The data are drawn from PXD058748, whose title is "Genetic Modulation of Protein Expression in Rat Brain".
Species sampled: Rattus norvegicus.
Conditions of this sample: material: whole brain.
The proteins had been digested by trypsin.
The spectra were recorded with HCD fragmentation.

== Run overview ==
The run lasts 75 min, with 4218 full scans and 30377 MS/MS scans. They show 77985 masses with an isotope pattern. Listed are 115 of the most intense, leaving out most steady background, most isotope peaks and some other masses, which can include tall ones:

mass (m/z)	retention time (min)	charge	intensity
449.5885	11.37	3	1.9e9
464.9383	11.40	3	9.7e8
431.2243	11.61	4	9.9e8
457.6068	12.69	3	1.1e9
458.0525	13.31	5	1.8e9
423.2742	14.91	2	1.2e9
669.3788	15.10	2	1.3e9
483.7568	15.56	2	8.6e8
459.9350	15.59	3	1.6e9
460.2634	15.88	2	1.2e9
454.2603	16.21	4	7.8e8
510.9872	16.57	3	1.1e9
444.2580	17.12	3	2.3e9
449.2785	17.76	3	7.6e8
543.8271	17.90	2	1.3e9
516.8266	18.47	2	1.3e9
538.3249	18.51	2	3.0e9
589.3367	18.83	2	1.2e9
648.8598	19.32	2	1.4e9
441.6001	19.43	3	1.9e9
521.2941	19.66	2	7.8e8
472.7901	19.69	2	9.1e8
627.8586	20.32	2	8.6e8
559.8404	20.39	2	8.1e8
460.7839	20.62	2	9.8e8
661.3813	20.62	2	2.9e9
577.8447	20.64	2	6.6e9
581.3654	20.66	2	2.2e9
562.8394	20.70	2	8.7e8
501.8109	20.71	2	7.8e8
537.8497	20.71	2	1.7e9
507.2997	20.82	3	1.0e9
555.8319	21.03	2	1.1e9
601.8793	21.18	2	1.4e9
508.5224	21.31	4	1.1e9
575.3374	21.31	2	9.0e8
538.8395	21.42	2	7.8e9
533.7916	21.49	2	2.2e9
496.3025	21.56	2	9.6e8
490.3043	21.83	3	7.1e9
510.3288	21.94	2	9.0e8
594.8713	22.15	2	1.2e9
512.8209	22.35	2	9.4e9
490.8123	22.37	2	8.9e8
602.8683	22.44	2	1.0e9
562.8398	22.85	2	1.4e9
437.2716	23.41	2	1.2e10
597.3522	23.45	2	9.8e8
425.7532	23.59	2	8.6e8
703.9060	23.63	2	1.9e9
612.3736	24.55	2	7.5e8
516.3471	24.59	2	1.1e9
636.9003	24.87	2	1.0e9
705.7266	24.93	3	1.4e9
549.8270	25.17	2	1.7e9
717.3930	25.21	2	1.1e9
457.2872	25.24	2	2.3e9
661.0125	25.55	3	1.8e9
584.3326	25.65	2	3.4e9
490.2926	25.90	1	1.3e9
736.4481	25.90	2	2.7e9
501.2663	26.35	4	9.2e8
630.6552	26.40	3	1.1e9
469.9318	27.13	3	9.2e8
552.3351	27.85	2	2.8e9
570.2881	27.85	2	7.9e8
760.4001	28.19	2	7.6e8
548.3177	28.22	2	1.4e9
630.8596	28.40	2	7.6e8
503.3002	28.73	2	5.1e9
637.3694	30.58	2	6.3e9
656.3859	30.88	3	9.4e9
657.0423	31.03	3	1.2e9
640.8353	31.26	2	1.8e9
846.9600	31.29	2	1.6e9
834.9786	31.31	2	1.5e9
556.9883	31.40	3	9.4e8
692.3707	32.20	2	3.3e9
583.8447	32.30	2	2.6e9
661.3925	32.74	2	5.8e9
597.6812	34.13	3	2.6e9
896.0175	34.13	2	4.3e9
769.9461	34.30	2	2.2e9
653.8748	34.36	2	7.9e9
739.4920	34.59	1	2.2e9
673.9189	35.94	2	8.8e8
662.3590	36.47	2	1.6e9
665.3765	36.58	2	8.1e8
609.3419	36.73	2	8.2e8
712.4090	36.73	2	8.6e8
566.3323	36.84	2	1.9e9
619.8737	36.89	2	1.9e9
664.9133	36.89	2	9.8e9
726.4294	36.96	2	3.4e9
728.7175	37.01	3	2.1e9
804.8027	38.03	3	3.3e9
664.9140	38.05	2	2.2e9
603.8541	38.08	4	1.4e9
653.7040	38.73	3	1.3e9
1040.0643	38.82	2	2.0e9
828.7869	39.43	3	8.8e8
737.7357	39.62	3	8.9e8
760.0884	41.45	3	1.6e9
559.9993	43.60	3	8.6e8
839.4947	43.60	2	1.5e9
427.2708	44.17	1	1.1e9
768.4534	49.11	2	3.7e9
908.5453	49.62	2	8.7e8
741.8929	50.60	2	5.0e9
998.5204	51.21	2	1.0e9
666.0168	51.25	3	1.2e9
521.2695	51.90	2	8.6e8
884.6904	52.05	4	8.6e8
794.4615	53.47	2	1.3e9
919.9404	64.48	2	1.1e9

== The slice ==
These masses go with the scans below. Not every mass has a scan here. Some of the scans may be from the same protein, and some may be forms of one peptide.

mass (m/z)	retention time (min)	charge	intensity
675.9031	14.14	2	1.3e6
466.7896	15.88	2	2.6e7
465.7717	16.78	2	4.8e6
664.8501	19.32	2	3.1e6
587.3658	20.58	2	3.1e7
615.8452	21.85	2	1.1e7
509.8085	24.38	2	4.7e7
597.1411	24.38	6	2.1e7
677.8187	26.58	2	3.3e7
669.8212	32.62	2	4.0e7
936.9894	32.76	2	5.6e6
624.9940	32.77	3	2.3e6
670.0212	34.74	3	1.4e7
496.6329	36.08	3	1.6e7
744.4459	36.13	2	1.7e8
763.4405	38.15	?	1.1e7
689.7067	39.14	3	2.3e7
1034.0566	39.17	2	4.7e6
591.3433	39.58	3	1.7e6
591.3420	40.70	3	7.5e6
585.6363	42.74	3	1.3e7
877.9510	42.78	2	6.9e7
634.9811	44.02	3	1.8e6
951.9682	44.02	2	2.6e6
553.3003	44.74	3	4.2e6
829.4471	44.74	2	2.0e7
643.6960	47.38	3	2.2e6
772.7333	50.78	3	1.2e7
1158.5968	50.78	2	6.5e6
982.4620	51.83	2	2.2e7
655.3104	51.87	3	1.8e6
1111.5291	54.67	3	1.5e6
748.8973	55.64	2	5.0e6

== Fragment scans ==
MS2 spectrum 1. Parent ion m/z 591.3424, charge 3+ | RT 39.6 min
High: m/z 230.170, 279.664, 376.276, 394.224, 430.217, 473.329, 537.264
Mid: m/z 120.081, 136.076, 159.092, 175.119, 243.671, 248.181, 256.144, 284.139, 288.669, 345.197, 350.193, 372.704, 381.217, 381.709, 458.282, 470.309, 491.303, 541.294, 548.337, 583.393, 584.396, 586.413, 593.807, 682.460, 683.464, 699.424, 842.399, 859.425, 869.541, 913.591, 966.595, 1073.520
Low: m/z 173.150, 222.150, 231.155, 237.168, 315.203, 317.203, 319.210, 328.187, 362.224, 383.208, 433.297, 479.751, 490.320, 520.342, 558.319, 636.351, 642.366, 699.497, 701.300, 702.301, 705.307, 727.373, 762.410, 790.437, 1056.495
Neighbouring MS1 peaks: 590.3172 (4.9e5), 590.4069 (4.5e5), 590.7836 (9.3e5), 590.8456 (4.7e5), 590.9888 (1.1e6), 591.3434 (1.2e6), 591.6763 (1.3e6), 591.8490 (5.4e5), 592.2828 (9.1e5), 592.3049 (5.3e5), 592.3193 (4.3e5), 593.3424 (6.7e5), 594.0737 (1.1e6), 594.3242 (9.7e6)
Assignment: [+229.1629]-MHEAIFDLLPK[+229.1629]
Posterior probability: 85%
Lower-ranked matches: other (15%)
From: Vacuolar protein sorting-associated protein 54 (Vps54, Q9JMK8)
Ions assigned: Imm-F = 120.081 | intact tag = 230.170 | y2++ = 237.168 | y1 = 376.276 | y2 = 473.329 | b6++ = 479.751 | b7++ = 537.264 | y3 = 586.413 | b8++ = 593.807 | y4 = 699.497 | b7 = 1073.520

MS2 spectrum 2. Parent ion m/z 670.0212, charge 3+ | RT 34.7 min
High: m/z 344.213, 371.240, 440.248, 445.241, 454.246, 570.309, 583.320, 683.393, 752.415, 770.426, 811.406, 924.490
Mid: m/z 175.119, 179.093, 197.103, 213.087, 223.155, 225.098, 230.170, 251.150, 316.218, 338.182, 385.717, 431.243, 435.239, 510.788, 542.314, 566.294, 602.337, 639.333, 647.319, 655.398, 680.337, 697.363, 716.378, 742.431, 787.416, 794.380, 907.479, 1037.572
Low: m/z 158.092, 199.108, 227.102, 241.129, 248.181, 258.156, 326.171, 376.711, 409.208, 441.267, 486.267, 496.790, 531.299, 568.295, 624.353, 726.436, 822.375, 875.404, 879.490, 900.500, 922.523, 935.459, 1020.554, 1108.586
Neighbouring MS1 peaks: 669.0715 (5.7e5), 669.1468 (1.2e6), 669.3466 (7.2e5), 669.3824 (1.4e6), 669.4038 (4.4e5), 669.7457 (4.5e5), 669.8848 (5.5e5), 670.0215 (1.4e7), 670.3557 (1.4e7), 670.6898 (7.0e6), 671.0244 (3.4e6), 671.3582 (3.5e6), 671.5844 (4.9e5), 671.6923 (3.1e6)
Assignment: [+229.1629]-NPEISHLLNNPDIM[+15.9949]R
Posterior probability: 99%
From: Ubiquilin 2 (Ubqln2, D4AA63)
Ions assigned: y1-NH3 = 158.092 | y1 = 175.119 | int SH-CO = 197.103 | int PE-CO = 199.108 | int PD = 213.087 | int HL-CO = 223.155 | int SH = 225.098 | int PE = 227.102 | intact tag = 230.170 | int HL = 251.150 | y2-CH4SO = 258.156 | a1 = 316.218 | int PDI = 326.171 | int ISH = 338.182 | b1 = 344.213 | y3-CH4SO = 371.240 | y3 = 435.239 | b2 = 441.267 | b6-H2O++ = 445.241 | b6++ = 454.246 | y4-CH4SO = 486.267 | b7++ = 510.788 | a3 = 542.314 | b3 = 570.309 | y5-CH4SO = 583.320 | b9++ = 624.353 | y5 = 647.319 | a4 = 655.398 | b4 = 683.393 | y6-CH4SO = 697.363 | a5 = 742.431 | b5-H2O = 752.415 | b5 = 770.426 | b12++ = 787.416 | y7-CH4SO = 811.406 | y7 = 875.404 | a6 = 879.490 | b6 = 907.479 | y8-CH4SO = 924.490 | y9-CH4SO = 1037.572

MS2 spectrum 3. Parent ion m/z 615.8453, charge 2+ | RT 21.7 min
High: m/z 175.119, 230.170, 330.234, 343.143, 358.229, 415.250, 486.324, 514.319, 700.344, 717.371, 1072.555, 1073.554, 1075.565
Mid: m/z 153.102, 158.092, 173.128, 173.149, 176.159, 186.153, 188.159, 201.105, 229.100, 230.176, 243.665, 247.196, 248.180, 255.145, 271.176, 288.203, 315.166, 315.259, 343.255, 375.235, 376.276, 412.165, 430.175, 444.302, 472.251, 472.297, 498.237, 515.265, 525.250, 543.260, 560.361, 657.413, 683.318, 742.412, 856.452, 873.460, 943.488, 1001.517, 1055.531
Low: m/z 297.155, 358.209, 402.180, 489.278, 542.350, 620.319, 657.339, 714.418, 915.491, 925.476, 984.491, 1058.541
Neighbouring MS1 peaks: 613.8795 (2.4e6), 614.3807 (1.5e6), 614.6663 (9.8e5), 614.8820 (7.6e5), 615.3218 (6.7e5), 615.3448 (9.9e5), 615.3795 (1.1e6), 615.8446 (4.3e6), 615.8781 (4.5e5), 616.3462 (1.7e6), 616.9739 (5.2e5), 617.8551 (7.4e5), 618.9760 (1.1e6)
Assignment: [+229.1629]-QGVPMNSLR
Posterior probability: 99%
From: Small ubiquitin-related modifier 1 (Sumo1, Q5I0H3)
Ions assigned: y1-NH3 = 158.092 | y1 = 175.119 | int PM-CO = 201.105 | int PM = 229.100 | intact tag = 230.170 | y2-NH3 = 271.176 | y2 = 288.203 | int NSL-H2O = 297.155 | int NSL = 315.166 | a1 = 330.234 | int PMN = 343.143 | y3-NH3 = 358.209 | b1 = 358.229 | y3 = 375.235 | b2 = 415.250 | int PMNS = 430.175 | y4-NH3 = 472.251 | a3 = 486.324 | y4 = 489.278 | b3 = 514.319 | int PMNSL = 543.260 | y5 = 620.319 | y6-NH3 = 700.344 | a5 = 714.418 | y6 = 717.371 | b5 = 742.412 | b6 = 856.452 | y8 = 873.460 | a7 = 915.491 | b7-H2O = 925.476 | b7 = 943.488

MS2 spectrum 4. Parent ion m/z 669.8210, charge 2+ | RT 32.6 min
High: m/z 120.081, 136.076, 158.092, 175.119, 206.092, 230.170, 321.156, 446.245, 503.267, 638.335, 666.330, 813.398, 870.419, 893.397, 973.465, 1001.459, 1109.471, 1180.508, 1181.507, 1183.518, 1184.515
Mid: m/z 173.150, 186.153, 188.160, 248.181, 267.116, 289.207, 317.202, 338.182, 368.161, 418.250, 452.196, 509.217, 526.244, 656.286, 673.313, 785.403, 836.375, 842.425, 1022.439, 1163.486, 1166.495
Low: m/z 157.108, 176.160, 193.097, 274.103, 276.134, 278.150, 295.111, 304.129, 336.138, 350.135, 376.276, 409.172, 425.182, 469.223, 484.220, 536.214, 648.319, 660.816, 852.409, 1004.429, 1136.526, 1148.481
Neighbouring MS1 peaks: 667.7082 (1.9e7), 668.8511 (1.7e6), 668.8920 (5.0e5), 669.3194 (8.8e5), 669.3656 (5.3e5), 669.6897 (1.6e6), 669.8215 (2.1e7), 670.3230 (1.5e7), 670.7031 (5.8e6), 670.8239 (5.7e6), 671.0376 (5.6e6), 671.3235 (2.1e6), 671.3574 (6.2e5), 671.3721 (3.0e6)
Assignment: [+229.1629]-SEGYFGMYR
Posterior probability: 99%
From: Mitochondrial glutamate carrier 1 (Slc25a22, A0A0G2K5L2)
Ions assigned: Imm-F = 120.081 | Imm-Y = 136.076 | y1-H2O = 157.108 | y1-NH3 = 158.092 | y1 = 175.119 | intact tag = 230.170 | int MY-CO = 267.116 | a1 = 289.207 | int MY = 295.111 | b1 = 317.202 | y2-NH3 = 321.156 | int FGM = 336.138 | y2 = 338.182 | int EGY = 350.135 | int GYF = 368.161 | a2 = 418.250 | int GYFG = 425.182 | b2 = 446.245 | y3-NH3 = 452.196 | y3 = 469.223 | b3 = 503.267 | y4-NH3 = 509.217 | y4 = 526.244 | a4 = 638.335 | b4-H2O = 648.319 | y5-NH3 = 656.286 | p-H2O++ = 660.816 | b4 = 666.330 | y5 = 673.313 | a5 = 785.403 | b5 = 813.398 | y6 = 836.375 | a6 = 842.425 | b6-H2O = 852.409 | b6 = 870.419 | y7 = 893.397 | a7 = 973.465 | b7 = 1001.459 | y8-H2O = 1004.429 | y8 = 1022.439

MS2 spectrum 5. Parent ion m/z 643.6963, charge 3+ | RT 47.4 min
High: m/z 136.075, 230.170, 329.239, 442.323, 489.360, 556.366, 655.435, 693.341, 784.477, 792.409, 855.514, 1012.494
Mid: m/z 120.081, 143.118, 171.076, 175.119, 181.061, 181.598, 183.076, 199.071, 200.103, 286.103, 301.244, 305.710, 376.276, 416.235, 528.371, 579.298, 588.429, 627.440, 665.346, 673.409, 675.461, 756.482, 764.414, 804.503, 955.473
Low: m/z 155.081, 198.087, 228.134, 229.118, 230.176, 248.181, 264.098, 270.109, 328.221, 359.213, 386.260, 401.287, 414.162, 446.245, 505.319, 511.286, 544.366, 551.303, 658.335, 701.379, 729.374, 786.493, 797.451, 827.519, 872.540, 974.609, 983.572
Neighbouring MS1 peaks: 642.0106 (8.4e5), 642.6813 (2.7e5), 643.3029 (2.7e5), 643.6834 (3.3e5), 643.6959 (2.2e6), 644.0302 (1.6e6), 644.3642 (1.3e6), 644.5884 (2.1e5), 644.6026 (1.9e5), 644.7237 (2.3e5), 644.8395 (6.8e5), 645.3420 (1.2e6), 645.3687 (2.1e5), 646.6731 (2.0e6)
Assignment: [+229.1629]-EGYNVYGIESVK[+229.1629]I
Posterior probability: 99%
From: Glutamate receptor 2 (Gria2, P19491)
Ions assigned: Imm-Y = 136.075 | intact tag = 230.170 | b1 = 359.213 | b2 = 416.235 | y2 = 489.360 | int SVK[+229.1629] = 544.366 | a3 = 551.303 | b3 = 579.298 | y3 = 588.429 | a4 = 665.346 | int ESVK[+229.1629] = 673.409 | y4 = 675.461 | b4 = 693.341 | a5 = 764.414 | y5-H2O = 786.493 | b5 = 792.409 | y5 = 804.503 | b6 = 955.473 | y7 = 974.609 | b7 = 1012.494

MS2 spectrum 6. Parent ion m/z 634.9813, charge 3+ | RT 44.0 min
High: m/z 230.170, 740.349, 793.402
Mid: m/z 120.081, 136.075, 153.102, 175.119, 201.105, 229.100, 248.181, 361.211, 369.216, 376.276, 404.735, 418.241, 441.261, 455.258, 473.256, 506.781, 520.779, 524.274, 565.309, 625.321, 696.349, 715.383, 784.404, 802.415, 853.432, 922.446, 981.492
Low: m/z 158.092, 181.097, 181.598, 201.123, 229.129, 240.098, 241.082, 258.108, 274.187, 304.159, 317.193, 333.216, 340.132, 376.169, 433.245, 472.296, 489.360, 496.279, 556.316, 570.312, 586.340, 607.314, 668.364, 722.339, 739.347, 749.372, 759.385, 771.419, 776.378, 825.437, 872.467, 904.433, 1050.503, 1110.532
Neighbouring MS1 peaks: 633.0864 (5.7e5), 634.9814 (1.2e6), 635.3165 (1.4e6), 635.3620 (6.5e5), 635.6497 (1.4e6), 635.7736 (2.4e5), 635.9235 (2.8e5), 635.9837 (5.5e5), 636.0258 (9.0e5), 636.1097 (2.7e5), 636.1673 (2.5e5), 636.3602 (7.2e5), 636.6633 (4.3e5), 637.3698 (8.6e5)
Assignment: [+229.1629]-MYTDIQEPMFTAAR
Posterior probability: 99%
From: a variant or close relative of Ubiquilin 2 (Ubqln2, D4AA63)
Ions assigned: Imm-F = 120.081 | Imm-Y = 136.075 | y1-NH3 = 158.092 | y1 = 175.119 | int PM-CO = 201.105 | int PM = 229.100 | y2-NH3 = 229.129 | intact tag = 230.170 | int QE-H2O = 240.098 | int QE = 258.108 | y3 = 317.193 | a1 = 333.216 | b1 = 361.211 | int PMF = 376.169 | y4 = 418.241 | a2 = 496.279 | b2 = 524.274 | y5 = 565.309 | b3-H2O = 607.314 | b3 = 625.321 | y6 = 696.349 | b4-H2O = 722.339 | b4 = 740.349 | y7-NH3 = 776.378 | y7 = 793.402 | a5 = 825.437 | b5 = 853.432 | y8-H2O = 904.433 | y8 = 922.446 | b6 = 981.492 | y9 = 1050.503 | b7 = 1110.532

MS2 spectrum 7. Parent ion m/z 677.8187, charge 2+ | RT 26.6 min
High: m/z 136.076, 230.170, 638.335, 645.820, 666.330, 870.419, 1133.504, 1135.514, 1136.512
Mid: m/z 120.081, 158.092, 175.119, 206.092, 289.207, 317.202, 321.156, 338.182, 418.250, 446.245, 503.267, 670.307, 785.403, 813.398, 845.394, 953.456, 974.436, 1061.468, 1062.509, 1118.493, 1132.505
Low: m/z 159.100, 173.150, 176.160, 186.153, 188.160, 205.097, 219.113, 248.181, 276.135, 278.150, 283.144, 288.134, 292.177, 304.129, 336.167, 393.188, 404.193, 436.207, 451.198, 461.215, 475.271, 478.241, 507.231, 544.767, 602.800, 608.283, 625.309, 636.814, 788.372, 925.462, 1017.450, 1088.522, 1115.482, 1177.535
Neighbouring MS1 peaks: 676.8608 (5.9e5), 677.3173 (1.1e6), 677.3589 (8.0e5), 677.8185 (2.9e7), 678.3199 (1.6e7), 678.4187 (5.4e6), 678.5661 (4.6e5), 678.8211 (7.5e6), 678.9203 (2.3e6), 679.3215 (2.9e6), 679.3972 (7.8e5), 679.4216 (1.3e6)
Relative to scan 4, this peptide measures about 16.00 Da heavier. The peaks in common include that scan's b1, b2, b3, b4, b5, b6, y1 and y2. Shifted by that mass: scan 4's b7 to 1017.450.
Assignment: [+229.1629]-SEGYFGM[+15.9949]YR
Posterior probability: 99%
From: Mitochondrial glutamate carrier 1 (Slc25a22, A0A0G2K5L2)
Ions assigned: Imm-F = 120.081 | Imm-Y = 136.076 | y1-NH3 = 158.092 | y1 = 175.119 | intact tag = 230.170 | a1 = 289.207 | b1 = 317.202 | y2-NH3 = 321.156 | y2 = 338.182 | a2 = 418.250 | b2 = 446.245 | a3 = 475.271 | y4-CH4SO = 478.241 | b3 = 503.267 | y5-CH4SO = 625.309 | a4 = 638.335 | p-CH4SO++ = 645.820 | b4 = 666.330 | a5 = 785.403 | y6-CH4SO = 788.372 | b5 = 813.398 | y7-CH4SO = 845.394 | b6 = 870.419 | b7-CH4SO = 953.456 | y8-CH4SO = 974.436 | b7 = 1017.450

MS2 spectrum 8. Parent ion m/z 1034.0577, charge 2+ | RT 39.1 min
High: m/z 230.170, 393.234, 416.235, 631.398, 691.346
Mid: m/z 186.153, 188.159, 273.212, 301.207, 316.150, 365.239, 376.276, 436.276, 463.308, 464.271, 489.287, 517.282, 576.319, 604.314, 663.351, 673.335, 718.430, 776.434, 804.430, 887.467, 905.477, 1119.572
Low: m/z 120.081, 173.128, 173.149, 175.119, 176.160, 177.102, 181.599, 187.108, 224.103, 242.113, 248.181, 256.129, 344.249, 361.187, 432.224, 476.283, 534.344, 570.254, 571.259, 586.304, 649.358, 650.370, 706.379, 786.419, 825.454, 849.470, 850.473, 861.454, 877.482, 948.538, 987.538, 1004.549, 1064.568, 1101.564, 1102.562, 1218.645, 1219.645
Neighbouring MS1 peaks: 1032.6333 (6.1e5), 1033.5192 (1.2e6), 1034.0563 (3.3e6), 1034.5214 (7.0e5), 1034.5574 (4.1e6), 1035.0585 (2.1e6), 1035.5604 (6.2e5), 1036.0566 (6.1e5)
Assignment: [+229.1629]-ADTSSLTVDVMSPASK[+229.1629]
Posterior probability: 99%
From: Golgi reassembly stacking protein 2 (Gorasp2, A0A8I6A616)
Ions assigned: intact tag = 230.170 | int SPA = 256.129 | a1 = 273.212 | b1 = 301.207 | int TVD = 316.150 | y1 = 376.276 | b2 = 416.235 | y2 = 463.308 | a3 = 489.287 | b3 = 517.282 | y3 = 534.344 | a4 = 576.319 | b4-H2O = 586.304 | b4 = 604.314 | y4 = 631.398 | a5 = 663.351 | b5-H2O = 673.335 | b5 = 691.346 | y5 = 718.430 | a6 = 776.434 | b6-H2O = 786.419 | b6 = 804.430 | y6 = 849.470 | a7 = 877.482 | b7-H2O = 887.467 | b7 = 905.477 | y7 = 948.538 | b8 = 1004.549 | b9-H2O = 1101.564 | b9-H2O 13C = 1102.562 | b9 = 1119.572 | b10 = 1218.645 | b10 13C = 1219.645

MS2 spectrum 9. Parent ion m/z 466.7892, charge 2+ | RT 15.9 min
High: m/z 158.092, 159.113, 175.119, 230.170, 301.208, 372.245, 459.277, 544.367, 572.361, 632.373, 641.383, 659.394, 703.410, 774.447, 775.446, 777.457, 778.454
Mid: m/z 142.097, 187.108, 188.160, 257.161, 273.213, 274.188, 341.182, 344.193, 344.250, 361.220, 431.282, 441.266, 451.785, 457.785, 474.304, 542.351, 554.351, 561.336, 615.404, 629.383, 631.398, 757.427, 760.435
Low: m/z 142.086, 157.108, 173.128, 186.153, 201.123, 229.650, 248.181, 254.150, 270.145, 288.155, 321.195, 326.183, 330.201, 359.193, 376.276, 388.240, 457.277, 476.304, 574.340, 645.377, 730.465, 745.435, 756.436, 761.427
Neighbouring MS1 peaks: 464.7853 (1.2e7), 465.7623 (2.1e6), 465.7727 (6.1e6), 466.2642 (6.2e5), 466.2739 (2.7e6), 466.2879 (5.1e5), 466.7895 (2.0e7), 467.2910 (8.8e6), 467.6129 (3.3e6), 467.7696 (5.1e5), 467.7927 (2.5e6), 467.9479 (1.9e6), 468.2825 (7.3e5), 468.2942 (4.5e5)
Assignment: [+229.1629]-AASISVR
Posterior probability: 99%
From: Hydroxymethylglutaryl-CoA lyase, mitochondrial (Hmgcl, P97519)
Ions assigned: y1-H2O = 157.108 | y1-NH3 = 158.092 | int SV-CO = 159.113 | int SI-CO = 173.128 | y1 = 175.119 | int SV = 187.108 | int SI = 201.123 | intact tag = 230.170 | y2-NH3 = 257.161 | int SIS-H2O = 270.145 | a1 = 273.213 | y2 = 274.188 | int SIS = 288.155 | b1 = 301.208 | y3-NH3 = 344.193 | a2 = 344.250 | int ASIS = 359.193 | y3 = 361.220 | b2 = 372.245 | a3 = 431.282 | b3-H2O = 441.266 | y4-NH3 = 457.277 | p-H2O++ = 457.785 | b3 = 459.277 | y4 = 474.304 | a4 = 544.367 | b4-H2O = 554.351 | y5 = 561.336 | b4 = 572.361 | a5 = 631.398 | y6 = 632.373 | b5-H2O = 641.383 | b5 = 659.394

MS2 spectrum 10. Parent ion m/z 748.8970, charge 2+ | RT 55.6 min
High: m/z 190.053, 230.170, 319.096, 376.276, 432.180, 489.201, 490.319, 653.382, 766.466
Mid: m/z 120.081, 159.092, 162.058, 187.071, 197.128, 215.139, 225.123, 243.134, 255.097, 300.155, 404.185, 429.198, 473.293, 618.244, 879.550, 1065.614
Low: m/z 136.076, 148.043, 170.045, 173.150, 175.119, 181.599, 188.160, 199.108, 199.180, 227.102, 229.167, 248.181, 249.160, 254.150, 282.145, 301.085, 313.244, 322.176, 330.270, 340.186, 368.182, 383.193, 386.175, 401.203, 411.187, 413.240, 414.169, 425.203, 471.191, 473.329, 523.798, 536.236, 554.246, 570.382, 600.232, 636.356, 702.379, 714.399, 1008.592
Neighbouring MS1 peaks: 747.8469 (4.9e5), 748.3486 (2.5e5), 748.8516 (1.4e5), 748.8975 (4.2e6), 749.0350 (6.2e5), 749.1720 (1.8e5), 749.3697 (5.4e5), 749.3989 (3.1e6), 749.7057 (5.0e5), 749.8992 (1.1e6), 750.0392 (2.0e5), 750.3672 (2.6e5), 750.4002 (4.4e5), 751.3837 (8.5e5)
Assignment: [+42.0106]-M[+15.9949]ELGELLYNK[+229.1629]
Posterior probability: 99%
From: Dynactin subunit 5 (Dctn5, A0A8I6A5Z1)
Ions assigned: Imm-Y = 136.076 | a1 = 162.058 | int GE = 187.071 | b1 = 190.053 | int EL-CO = 215.139 | int EL-H2O = 225.123 | intact tag = 230.170 | int EL = 243.134 | b2-CH4SO = 255.097 | int ELG-H2O = 282.145 | int ELG = 300.155 | b2-H2O = 301.085 | b2 = 319.096 | b3-CH4SO = 368.182 | y1 = 376.276 | a3 = 404.185 | int LGEL = 413.240 | b3-H2O = 414.169 | b4-CH4SO = 425.203 | int ELGE = 429.198 | b3 = 432.180 | b4-H2O = 471.191 | y2-NH3 = 473.293 | b4 = 489.201 | y2 = 490.319 | b5-CH4SO = 554.246 | b5-H2O = 600.232 | b5 = 618.244 | y3-NH3 = 636.356 | y3 = 653.382 | y4 = 766.466 | y5 = 879.550 | y6 = 1008.592 | y7 = 1065.614

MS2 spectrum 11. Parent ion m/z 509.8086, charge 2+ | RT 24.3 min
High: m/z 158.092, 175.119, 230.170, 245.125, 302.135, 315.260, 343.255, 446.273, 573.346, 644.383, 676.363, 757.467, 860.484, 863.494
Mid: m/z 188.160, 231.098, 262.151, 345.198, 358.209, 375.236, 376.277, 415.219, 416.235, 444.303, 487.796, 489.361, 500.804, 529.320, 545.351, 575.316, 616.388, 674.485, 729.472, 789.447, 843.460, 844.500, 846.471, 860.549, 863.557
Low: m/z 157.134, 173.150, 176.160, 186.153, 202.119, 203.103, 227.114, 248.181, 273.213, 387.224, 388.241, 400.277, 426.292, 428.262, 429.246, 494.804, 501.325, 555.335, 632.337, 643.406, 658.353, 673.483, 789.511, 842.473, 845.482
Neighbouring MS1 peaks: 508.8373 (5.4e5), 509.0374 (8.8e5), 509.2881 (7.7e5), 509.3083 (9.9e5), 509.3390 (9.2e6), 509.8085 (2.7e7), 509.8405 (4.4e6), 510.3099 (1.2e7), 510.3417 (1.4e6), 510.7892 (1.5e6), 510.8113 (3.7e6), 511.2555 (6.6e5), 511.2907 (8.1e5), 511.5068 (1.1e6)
Assignment: [+229.1629]-ITEALSR
Posterior probability: 99%
From: D-2-hydroxyglutarate dehydrogenase, mitochondrial (D2hgdh, P84850)
Ions assigned: y1-NH3 = 158.092 | y1 = 175.119 | int TE-CO = 203.103 | intact tag = 230.170 | int TE = 231.098 | y2-NH3 = 245.125 | y2 = 262.151 | int TEA = 302.135 | a1 = 315.260 | b1 = 343.255 | y3-NH3 = 358.209 | y3 = 375.236 | int TEAL = 415.219 | b2-H2O = 426.292 | y4-H2O = 428.262 | y4-NH3 = 429.246 | b2 = 444.303 | y4 = 446.273 | p-H2O++ = 500.804 | a3 = 545.351 | b3-H2O = 555.335 | b3 = 573.346 | y5 = 575.316 | a4 = 616.388 | b4 = 644.383 | y6-H2O = 658.353 | y6 = 676.363 | a5 = 729.472 | b5 = 757.467 | b6 = 844.500

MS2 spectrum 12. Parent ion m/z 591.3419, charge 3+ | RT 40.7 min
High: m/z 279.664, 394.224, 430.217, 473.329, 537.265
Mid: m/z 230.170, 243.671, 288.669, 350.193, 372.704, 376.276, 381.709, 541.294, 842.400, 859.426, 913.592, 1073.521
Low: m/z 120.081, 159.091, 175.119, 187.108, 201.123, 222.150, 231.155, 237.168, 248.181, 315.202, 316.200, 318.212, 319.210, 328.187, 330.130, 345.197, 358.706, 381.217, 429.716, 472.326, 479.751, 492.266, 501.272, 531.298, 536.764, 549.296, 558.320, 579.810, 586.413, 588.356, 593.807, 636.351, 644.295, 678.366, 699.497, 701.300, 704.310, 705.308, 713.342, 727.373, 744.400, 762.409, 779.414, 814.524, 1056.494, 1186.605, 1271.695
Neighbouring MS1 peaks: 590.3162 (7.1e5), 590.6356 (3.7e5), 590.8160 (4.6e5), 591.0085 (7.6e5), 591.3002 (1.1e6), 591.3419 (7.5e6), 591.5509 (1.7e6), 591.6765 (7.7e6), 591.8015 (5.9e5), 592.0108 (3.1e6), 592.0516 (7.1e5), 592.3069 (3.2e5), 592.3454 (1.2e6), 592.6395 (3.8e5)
Same precursor as scan 1. Recurring here: scan 1's b7, b7++, b8++, y1, y2, y2++, y3 and y4.
Assignment: [+229.1629]-MHEAIFDLLPK[+229.1629]
Posterior probability: 80%
Lower-ranked matches: other (20%)
From: Vacuolar protein sorting-associated protein 54 (Vps54, Q9JMK8), if the peptide is right
Ions assigned: Imm-F = 120.081 | intact tag = 230.170 | y2++ = 237.168 | y1 = 376.276 | y2 = 473.329 | b6++ = 479.751 | b7++ = 537.265 | y3 = 586.413 | b8++ = 593.807 | y4 = 699.497 | y5 = 814.524 | b7 = 1073.521 | b8 = 1186.605

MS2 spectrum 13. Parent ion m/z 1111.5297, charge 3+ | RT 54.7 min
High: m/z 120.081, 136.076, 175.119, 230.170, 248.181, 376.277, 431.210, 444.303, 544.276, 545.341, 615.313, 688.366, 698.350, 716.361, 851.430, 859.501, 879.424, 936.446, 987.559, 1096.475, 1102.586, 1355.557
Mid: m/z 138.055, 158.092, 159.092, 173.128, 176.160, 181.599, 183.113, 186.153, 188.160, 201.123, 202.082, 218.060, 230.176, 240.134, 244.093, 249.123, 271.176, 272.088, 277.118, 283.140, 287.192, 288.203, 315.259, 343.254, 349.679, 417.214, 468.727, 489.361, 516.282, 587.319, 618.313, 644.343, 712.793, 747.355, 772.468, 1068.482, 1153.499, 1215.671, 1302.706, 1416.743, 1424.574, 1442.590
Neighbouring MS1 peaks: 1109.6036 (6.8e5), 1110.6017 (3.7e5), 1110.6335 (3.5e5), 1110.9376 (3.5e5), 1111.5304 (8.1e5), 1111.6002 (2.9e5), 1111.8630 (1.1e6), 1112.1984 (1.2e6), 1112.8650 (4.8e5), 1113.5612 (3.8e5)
Assignment: [+229.1629]-GPC[+57.0215]ATYGC[+57.0215]GSDSVFEVNSLDGASNIGSIIR
Posterior probability: 99%
From: Phospholipid scramblase (Plscr4, A0ABK0M2G4)
Ions assigned: Imm-F = 120.081 | Imm-Y = 136.076 | y1-NH3 = 158.092 | int SL-CO = 173.128 | y1 = 175.119 | int SL-H2O = 183.113 | int SL = 201.123 | int NS = 202.082 | int GC[+57.0215] = 218.060 | intact tag = 230.170 | int DGA = 244.093 | int FE-CO = 249.123 | y2-NH3 = 271.176 | int FE = 277.118 | b1 = 287.192 | y2 = 288.203 | a3 = 516.282 | b3 = 544.276 | y5 = 545.341 | a4 = 587.319 | b4 = 615.313 | a5 = 688.366 | b5-H2O = 698.350 | b5 = 716.361 | y7 = 772.468 | a6 = 851.430 | y8 = 859.501 | b6 = 879.424 | b7 = 936.446 | y10 = 987.559 | a8 = 1068.482 | b8 = 1096.475 | y11 = 1102.586 | b9 = 1153.499 | y12 = 1215.671 | y13 = 1302.706 | b11 = 1355.557 | y14 = 1416.743 | b12-H2O = 1424.574 | b12 = 1442.590

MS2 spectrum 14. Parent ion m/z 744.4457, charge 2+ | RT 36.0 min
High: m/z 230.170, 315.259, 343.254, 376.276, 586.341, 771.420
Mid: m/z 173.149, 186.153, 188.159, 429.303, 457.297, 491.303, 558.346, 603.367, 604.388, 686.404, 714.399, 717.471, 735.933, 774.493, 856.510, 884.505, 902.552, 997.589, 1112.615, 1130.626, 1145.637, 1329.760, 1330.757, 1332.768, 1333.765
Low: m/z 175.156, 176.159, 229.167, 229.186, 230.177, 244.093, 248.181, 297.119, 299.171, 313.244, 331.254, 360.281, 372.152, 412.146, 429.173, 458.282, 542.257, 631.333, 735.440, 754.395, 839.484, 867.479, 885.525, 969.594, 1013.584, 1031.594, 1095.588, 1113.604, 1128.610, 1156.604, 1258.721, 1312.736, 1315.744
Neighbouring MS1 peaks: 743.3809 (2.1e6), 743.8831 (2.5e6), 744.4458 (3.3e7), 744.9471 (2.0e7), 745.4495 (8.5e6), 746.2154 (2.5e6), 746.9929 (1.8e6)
Assignment: [+229.1629]-LNEQGLLDK[+229.1629]
Posterior probability: 99%
From: Glutamate receptor 2 (Gria2, P19491) (or a close relative)
Ions assigned: intact tag = 230.170 | int NE = 244.093 | int QGL = 299.171 | a1 = 315.259 | b1 = 343.254 | int NEQ = 372.152 | y1 = 376.276 | int NEQG = 429.173 | a2 = 429.303 | b2 = 457.297 | y2 = 491.303 | a3 = 558.346 | b3 = 586.341 | y3 = 604.388 | a4 = 686.404 | b4 = 714.399 | y4 = 717.471 | p-H2O++ = 735.440 | p-NH3++ = 735.933 | b5-NH3 = 754.395 | b5 = 771.420 | y5 = 774.493 | a6 = 856.510 | b6-NH3 = 867.479 | b6 = 884.505 | y6-NH3 = 885.525 | y6 = 902.552 | a7 = 969.594 | b7 = 997.589 | y7-H2O = 1013.584 | y7 = 1031.594 | b8-NH3 = 1095.588 | b8 = 1112.615 | y8-NH3 = 1128.610 | y8 = 1145.637

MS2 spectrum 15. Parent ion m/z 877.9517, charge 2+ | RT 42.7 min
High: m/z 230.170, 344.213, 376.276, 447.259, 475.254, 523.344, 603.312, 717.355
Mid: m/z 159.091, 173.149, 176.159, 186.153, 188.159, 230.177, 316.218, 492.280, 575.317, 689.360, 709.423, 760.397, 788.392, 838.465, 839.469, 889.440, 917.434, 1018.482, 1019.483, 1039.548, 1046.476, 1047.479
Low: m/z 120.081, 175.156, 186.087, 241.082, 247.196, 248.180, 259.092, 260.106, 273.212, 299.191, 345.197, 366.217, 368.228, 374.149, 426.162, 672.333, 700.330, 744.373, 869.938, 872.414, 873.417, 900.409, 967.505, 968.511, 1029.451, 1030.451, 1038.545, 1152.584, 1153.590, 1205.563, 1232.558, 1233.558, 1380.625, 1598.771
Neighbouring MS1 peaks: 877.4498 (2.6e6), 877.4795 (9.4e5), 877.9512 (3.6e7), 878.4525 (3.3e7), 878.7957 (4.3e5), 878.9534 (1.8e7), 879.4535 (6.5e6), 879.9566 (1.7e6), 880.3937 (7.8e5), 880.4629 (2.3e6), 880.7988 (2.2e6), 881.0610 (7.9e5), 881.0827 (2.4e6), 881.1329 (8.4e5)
Assignment: [+229.1629]-NMQNAEEWFK[+229.1629]
Posterior probability: 99%
From: Neurofilament light polypeptide (Nefl, P19527)
Ions assigned: Imm-F = 120.081 | Imm-W = 159.091 | int NA = 186.087 | intact tag = 230.170 | int EE-H2O = 241.082 | int EE = 259.092 | int MQ = 260.106 | a1 = 316.218 | b1 = 344.213 | int MQN = 374.149 | y1 = 376.276 | a2 = 447.259 | b2 = 475.254 | y2 = 523.344 | a3 = 575.317 | b3 = 603.312 | a4 = 689.360 | b4-NH3 = 700.330 | y3 = 709.423 | b4 = 717.355 | a5 = 760.397 | b5 = 788.392 | y4 = 838.465 | y4 13C = 839.469 | a6 = 889.440 | b6-NH3 = 900.409 | b6 = 917.434 | y5 = 967.505 | y5 13C = 968.511 | a7 = 1018.482 | b7-NH3 = 1029.451 | b7-NH3 13C = 1030.451 | y6 = 1038.545 | b7 = 1046.476 | y7 = 1152.584 | b8 = 1232.558 | b8 13C = 1233.558

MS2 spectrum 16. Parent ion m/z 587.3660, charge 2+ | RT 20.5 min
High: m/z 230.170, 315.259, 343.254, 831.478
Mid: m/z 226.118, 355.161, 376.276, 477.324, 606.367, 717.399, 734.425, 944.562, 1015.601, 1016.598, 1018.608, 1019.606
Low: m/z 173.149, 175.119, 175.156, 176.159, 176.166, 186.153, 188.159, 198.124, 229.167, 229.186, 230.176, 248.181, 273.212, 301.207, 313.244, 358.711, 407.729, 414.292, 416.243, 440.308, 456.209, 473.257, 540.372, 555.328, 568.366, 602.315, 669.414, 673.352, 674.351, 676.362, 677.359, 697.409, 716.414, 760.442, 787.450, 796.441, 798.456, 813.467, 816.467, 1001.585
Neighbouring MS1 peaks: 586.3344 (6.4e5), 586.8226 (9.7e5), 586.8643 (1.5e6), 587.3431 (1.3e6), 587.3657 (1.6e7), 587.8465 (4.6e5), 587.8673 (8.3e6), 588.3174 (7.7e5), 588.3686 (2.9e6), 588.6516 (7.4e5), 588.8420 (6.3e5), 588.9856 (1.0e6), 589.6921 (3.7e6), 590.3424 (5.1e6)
Assignment: unknown

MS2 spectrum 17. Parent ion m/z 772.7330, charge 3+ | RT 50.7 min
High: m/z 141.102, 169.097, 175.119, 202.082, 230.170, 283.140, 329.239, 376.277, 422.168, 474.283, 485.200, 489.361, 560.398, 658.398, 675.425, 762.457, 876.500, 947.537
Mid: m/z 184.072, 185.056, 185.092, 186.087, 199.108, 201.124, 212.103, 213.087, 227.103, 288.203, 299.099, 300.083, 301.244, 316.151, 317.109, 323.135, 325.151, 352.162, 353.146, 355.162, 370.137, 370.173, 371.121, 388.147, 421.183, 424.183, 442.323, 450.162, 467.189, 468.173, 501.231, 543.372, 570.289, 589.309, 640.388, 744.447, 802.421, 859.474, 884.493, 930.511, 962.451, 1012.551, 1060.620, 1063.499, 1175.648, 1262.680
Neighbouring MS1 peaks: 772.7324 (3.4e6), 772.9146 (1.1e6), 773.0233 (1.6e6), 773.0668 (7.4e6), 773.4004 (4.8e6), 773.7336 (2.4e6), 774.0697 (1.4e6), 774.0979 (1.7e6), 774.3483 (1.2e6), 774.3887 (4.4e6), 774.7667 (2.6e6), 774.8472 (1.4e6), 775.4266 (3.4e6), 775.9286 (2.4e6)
Assignment: [+229.1629]-VITDPEQLQTC[+57.0215]NVDWLR
Posterior probability: 99%
From: D-2-hydroxyglutarate dehydrogenase, mitochondrial (D2hgdh, P84850)
Ions assigned: y1 = 175.119 | intact tag = 230.170 | y2 = 288.203 | a1 = 301.244 | b1 = 329.239 | int PEQ = 355.162 | b2 = 442.323 | y3 = 474.283 | b3 = 543.372 | y4 = 589.309 | b4-H2O = 640.388 | b4 = 658.398 | y6 = 802.421 | b6 = 884.493 | y7 = 962.451 | b7 = 1012.551 | y8 = 1063.499

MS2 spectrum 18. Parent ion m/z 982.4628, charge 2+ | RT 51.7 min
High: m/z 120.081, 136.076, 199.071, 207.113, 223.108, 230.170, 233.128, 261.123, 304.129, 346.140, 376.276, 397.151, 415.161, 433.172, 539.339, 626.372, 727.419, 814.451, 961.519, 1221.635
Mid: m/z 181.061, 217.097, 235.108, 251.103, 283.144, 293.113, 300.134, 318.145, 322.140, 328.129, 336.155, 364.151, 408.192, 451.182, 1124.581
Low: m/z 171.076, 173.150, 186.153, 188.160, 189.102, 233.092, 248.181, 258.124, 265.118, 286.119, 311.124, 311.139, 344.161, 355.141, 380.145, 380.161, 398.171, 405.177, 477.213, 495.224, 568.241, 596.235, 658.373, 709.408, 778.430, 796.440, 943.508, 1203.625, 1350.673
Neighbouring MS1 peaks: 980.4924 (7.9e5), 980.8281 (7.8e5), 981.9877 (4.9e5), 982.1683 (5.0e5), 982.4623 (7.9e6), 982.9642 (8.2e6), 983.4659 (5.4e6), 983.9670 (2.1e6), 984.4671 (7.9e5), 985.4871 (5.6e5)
Assignment: [+42.0106]-SSFSYEPYFSTSYK[+229.1629]
Posterior probability: 99%
From: Neurofilament light polypeptide (Nefl, P19527)
Ions assigned: Imm-F = 120.081 | Imm-Y = 136.076 | b2-H2O = 199.071 | int SF-CO = 207.113 | int SF-H2O = 217.097 | int SY-CO = 223.108 | intact tag = 230.170 | int SY-H2O = 233.092 | int PY-CO = 233.128 | int SF = 235.108 | int SY = 251.103 | int PY = 261.123 | int YE-CO = 265.118 | int YF-CO = 283.144 | int YE = 293.113 | int SFS-H2O = 304.129 | int YF = 311.139 | int SFS = 322.140 | a3 = 336.155 | b3-H2O = 346.140 | b3 = 364.151 | y1 = 376.276 | int SYE = 380.145 | int FSY-H2O = 380.161 | int FSY = 398.171 | int PYF = 408.192 | b4-H2O = 433.172 | b4 = 451.182 | int PYFS = 495.224 | y2 = 539.339 | b5-H2O = 596.235 | y3 = 626.372 | y4-H2O = 709.408 | y4 = 727.419 | y5-H2O = 796.440 | y5 = 814.451 | y6-H2O = 943.508 | y6 = 961.519 | y7 = 1124.581 | y8-H2O = 1203.625 | y8 = 1221.635 | y9 = 1350.673

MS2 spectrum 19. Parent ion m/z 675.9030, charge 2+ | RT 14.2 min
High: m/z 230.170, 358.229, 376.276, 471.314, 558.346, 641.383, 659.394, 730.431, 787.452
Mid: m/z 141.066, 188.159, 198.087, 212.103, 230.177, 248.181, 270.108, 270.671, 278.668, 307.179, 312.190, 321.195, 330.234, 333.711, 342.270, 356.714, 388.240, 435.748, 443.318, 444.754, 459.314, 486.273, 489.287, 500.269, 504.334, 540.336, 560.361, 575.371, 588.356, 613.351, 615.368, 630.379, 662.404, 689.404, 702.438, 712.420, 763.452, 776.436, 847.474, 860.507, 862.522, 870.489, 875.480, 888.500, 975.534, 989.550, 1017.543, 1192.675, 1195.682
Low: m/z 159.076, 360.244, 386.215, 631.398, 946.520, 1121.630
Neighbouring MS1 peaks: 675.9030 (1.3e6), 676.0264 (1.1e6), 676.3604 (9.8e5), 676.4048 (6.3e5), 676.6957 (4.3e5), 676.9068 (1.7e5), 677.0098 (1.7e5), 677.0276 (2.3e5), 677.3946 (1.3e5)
Assignment: [+229.1629]-GTTVTSAQK[+229.1629]
Posterior probability: 99%
From: KAT8 regulatory NSL complex subunit 3 (Kansl3, Q3KR73)
Ions assigned: intact tag = 230.170 | a2 = 360.244 | y1 = 376.276 | b2 = 388.240 | b3 = 489.287 | y2 = 504.334 | y3-NH3 = 558.346 | a4 = 560.361 | y3 = 575.371 | b4 = 588.356 | y4 = 662.404 | b5 = 689.404 | y5 = 763.452 | b6 = 776.436 | b7 = 847.474 | y6 = 862.522 | b8 = 975.534

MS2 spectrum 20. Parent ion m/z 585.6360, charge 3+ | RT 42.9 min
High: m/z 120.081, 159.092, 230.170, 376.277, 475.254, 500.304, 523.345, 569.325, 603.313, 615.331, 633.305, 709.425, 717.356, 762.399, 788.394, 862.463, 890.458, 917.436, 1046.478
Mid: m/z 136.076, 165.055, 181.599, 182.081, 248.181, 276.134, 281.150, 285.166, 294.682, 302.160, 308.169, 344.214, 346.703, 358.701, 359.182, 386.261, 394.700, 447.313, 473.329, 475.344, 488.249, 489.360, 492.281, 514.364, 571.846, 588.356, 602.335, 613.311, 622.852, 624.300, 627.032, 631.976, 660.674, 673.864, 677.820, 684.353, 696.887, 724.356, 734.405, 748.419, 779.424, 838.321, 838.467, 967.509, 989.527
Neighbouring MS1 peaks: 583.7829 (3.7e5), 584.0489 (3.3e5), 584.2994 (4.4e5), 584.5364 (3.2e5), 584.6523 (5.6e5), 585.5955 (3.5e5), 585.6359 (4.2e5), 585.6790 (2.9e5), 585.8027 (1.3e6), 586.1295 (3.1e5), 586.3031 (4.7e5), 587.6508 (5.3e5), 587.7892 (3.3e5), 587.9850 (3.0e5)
The same neutral mass as scan 15, at another charge and at about the same time. Recurring here: that scan's b5, b6, b7, y1, y2, y3, y4 and y5.
Assignment: [+229.1629]-NMQNAEEWFK[+229.1629]
Posterior probability: 99%
From: Neurofilament light polypeptide (Nefl, P19527)
Ions assigned: Imm-F = 120.081 | Imm-W = 159.092 | intact tag = 230.170 | b1 = 344.214 | y3-NH3++ = 346.703 | y1 = 376.277 | b2 = 475.254 | y2 = 523.345 | b3 = 603.313 | y3 = 709.425 | b4 = 717.356 | b5 = 788.394 | y4 = 838.467 | b6 = 917.436 | y5 = 967.509 | b7 = 1046.478

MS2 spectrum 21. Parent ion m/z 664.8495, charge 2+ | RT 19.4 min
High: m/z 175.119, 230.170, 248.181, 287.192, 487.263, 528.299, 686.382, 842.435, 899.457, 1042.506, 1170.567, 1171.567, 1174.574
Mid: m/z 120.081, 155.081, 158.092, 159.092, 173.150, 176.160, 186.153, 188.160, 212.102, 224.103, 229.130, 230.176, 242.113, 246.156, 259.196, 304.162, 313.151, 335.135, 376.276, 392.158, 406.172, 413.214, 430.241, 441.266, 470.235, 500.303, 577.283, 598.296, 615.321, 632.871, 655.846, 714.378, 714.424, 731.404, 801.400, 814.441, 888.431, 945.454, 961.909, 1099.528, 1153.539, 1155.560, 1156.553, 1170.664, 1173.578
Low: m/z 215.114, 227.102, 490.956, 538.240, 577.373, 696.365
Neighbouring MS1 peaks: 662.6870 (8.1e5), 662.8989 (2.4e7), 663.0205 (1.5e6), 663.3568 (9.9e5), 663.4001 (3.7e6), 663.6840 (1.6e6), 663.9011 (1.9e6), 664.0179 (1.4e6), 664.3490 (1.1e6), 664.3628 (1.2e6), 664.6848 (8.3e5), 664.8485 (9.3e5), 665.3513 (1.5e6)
Assignment: [+229.1629]-GPGSWQGPSAR
Posterior probability: 99%
From: Ring finger protein 25 (Rnf25, A0ABK0LA20)
Ions assigned: int PG = 155.081 | y1-NH3 = 158.092 | Imm-W = 159.092 | y1 = 175.119 | int PGS-H2O = 224.103 | y2-NH3 = 229.130 | intact tag = 230.170 | int PGS = 242.113 | y2 = 246.156 | a1 = 259.196 | b1 = 287.192 | int GPSA = 313.151 | y4-NH3 = 413.214 | y4 = 430.241 | b3 = 441.266 | y5-NH3 = 470.235 | y5 = 487.263 | a4 = 500.303 | b4 = 528.299 | y6-NH3 = 598.296 | y6 = 615.321 | p-H2O++ = 655.846 | a5 = 686.382 | b5-H2O = 696.365 | b5 = 714.378 | y7 = 801.400 | a6 = 814.441 | b6 = 842.435 | y8 = 888.431 | b7 = 899.457 | y9 = 945.454 | y10 = 1042.506

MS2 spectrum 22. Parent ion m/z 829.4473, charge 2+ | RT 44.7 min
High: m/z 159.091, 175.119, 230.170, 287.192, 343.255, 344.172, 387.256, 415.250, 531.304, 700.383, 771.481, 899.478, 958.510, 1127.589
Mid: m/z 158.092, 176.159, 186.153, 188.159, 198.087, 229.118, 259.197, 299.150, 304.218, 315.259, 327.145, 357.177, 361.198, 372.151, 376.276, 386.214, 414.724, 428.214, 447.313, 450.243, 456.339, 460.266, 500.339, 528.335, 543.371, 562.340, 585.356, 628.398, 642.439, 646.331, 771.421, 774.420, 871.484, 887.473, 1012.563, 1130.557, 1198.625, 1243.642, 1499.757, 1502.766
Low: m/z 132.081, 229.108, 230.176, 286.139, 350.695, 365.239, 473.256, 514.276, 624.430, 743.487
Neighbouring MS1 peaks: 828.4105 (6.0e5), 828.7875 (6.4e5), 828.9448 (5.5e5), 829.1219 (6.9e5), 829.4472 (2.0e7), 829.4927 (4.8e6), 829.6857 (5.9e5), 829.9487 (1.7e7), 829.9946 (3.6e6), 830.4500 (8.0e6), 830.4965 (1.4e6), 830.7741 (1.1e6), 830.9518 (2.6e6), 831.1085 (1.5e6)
Assignment: [+229.1629]-GQLGDAGALDAVWR
Posterior probability: 99%
From: Tyrosine-protein phosphatase non-receptor type 23 (Ptpn23, O88902)
Ions assigned: y1-NH3 = 158.092 | Imm-W = 159.091 | y1 = 175.119 | int LD = 229.118 | intact tag = 230.170 | a1 = 259.197 | int LGD = 286.139 | b1 = 287.192 | y2-NH3 = 344.172 | int LGDA = 357.177 | y2 = 361.198 | a2 = 387.256 | b2 = 415.250 | y3 = 460.266 | a3 = 500.339 | y4-NH3 = 514.276 | b3 = 528.335 | y4 = 531.304 | b4 = 585.356 | y5 = 646.331 | b5 = 700.383 | b6 = 771.421 | a8 = 871.484 | y8 = 887.473 | b8 = 899.478 | y9 = 958.510 | b9 = 1012.563 | b10 = 1127.589 | y11 = 1130.557 | b11 = 1198.625 | y12 = 1243.642

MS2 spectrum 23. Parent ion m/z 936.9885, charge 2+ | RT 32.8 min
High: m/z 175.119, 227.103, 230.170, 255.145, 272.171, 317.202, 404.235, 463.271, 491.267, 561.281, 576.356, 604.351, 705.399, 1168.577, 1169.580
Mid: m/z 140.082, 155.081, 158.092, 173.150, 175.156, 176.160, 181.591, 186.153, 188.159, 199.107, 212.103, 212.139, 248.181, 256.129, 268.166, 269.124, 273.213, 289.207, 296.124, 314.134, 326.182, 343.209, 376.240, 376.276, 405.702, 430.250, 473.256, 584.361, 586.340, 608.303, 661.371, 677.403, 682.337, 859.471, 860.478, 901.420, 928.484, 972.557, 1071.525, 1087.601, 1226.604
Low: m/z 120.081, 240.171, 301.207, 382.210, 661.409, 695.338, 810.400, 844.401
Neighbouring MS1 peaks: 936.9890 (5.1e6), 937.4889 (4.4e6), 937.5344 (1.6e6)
Assignment: [+229.1629]-SSSLTPGLGGPESMAPR
Posterior probability: 99%
From: Shisa family member 7 (Shisa7, D3ZPJ0)
Ions assigned: int PG = 155.081 | y1-NH3 = 158.092 | y1 = 175.119 | int TP = 199.107 | int GGP = 212.103 | int PE = 227.103 | intact tag = 230.170 | y2-NH3 = 255.145 | int TPG = 256.129 | int PGL = 268.166 | y2 = 272.171 | a1 = 289.207 | int PES-H2O = 296.124 | int PES = 314.134 | b1 = 317.202 | y3-NH3 = 326.182 | y3 = 343.209 | a2 = 376.240 | int PGLGG = 382.210 | b2 = 404.235 | a3 = 463.271 | b3-H2O = 473.256 | b3 = 491.267 | y5 = 561.281 | a4 = 576.356 | b4-H2O = 586.340 | b4 = 604.351 | a5 = 677.403 | b5 = 705.399 | y8 = 844.401 | b7 = 859.471 | y9 = 901.420 | p-NH3++ = 928.484 | b8 = 972.557 | y11 = 1071.525 | y12 = 1168.577

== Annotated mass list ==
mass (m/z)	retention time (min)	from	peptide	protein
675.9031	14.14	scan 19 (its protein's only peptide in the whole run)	[+229.1629]-GTTVTSAQK[+229.1629]	Kansl3 (rests on one peptide)
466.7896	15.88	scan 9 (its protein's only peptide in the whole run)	[+229.1629]-AASISVR	Hmgcl (rests on one peptide)
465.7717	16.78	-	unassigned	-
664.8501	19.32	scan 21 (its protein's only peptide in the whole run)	[+229.1629]-GPGSWQGPSAR	Rnf25 (rests on one peptide)
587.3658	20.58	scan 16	unassigned	-
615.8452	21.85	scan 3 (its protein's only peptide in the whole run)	[+229.1629]-QGVPMNSLR	Sumo1 (rests on one peptide)
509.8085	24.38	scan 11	[+229.1629]-ITEALSR	D2hgdh
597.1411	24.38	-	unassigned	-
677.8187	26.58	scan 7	[+229.1629]-SEGYFGM[+15.9949]YR	Slc25a22
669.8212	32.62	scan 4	[+229.1629]-SEGYFGMYR	Slc25a22
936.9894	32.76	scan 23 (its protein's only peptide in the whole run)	[+229.1629]-SSSLTPGLGGPESMAPR	Shisa7 (rests on one peptide)
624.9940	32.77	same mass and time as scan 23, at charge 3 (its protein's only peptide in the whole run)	[+229.1629]-SSSLTPGLGGPESMAPR	Shisa7 (rests on one peptide)
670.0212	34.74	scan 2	[+229.1629]-NPEISHLLNNPDIM[+15.9949]R	Ubqln2
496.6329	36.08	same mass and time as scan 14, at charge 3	[+229.1629]-LNEQGLLDK[+229.1629]	Gria2 (or a close relative)
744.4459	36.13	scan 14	[+229.1629]-LNEQGLLDK[+229.1629]	Gria2 (or a close relative)
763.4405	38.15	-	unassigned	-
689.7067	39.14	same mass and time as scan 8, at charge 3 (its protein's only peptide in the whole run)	[+229.1629]-ADTSSLTVDVMSPASK[+229.1629]	Gorasp2 (rests on one peptide)
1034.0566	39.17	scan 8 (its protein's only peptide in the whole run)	[+229.1629]-ADTSSLTVDVMSPASK[+229.1629]	Gorasp2 (rests on one peptide)
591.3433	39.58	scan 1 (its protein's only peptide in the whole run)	[+229.1629]-MHEAIFDLLPK[+229.1629]	Vps54 (rests on one peptide)
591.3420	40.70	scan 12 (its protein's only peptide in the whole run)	[+229.1629]-MHEAIFDLLPK[+229.1629] (uncertain)	Vps54, if the peptide is right (rests on one peptide)
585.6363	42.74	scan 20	[+229.1629]-NMQNAEEWFK[+229.1629]	Nefl
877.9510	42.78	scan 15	[+229.1629]-NMQNAEEWFK[+229.1629]	Nefl
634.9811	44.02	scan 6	[+229.1629]-MYTDIQEPMFTAAR	a variant or close relative of Ubqln2
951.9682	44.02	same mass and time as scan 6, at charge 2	[+229.1629]-MYTDIQEPMFTAAR	a variant or close relative of Ubqln2
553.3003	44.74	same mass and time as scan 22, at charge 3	[+229.1629]-GQLGDAGALDAVWR	Ptpn23
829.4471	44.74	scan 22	[+229.1629]-GQLGDAGALDAVWR	Ptpn23
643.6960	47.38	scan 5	[+229.1629]-EGYNVYGIESVK[+229.1629]I	Gria2
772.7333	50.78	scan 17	[+229.1629]-VITDPEQLQTC[+57.0215]NVDWLR	D2hgdh
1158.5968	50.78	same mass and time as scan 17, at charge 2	[+229.1629]-VITDPEQLQTC[+57.0215]NVDWLR	D2hgdh
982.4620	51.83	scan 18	[+42.0106]-SSFSYEPYFSTSYK[+229.1629]	Nefl
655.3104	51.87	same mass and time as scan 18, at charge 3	[+42.0106]-SSFSYEPYFSTSYK[+229.1629]	Nefl
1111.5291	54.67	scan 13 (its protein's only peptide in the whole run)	[+229.1629]-GPC[+57.0215]ATYGC[+57.0215]GSDSVFEVNSLDGASNIGSIIR	Plscr4 (rests on one peptide)
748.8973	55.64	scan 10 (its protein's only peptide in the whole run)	[+42.0106]-M[+15.9949]ELGELLYNK[+229.1629]	Dctn5 (rests on one peptide)

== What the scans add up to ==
- Scans 2 and 6: 2 peptides of Ubiquilin 2 (Ubqln2, D4AA63) or of its close relatives.
- Scans 5 and 14: 2 peptides of Glutamate receptor 2 (Gria2, P19491). These scans cover residues 774-782 and 871-883 of its 883 residues. 1 of the peptides could also come from a close relative.
- Scans 11 and 17: 2 peptides of D-2-hydroxyglutarate dehydrogenase, mitochondrial (D2hgdh, P84850). These scans cover residues 92-108 and 403-409 of its 535 residues.
- Scans 15, 18 and 20: 2 peptides of Neurofilament light polypeptide (Nefl, P19527). These scans cover residues 2-15 and 273-282 of its 542 residues.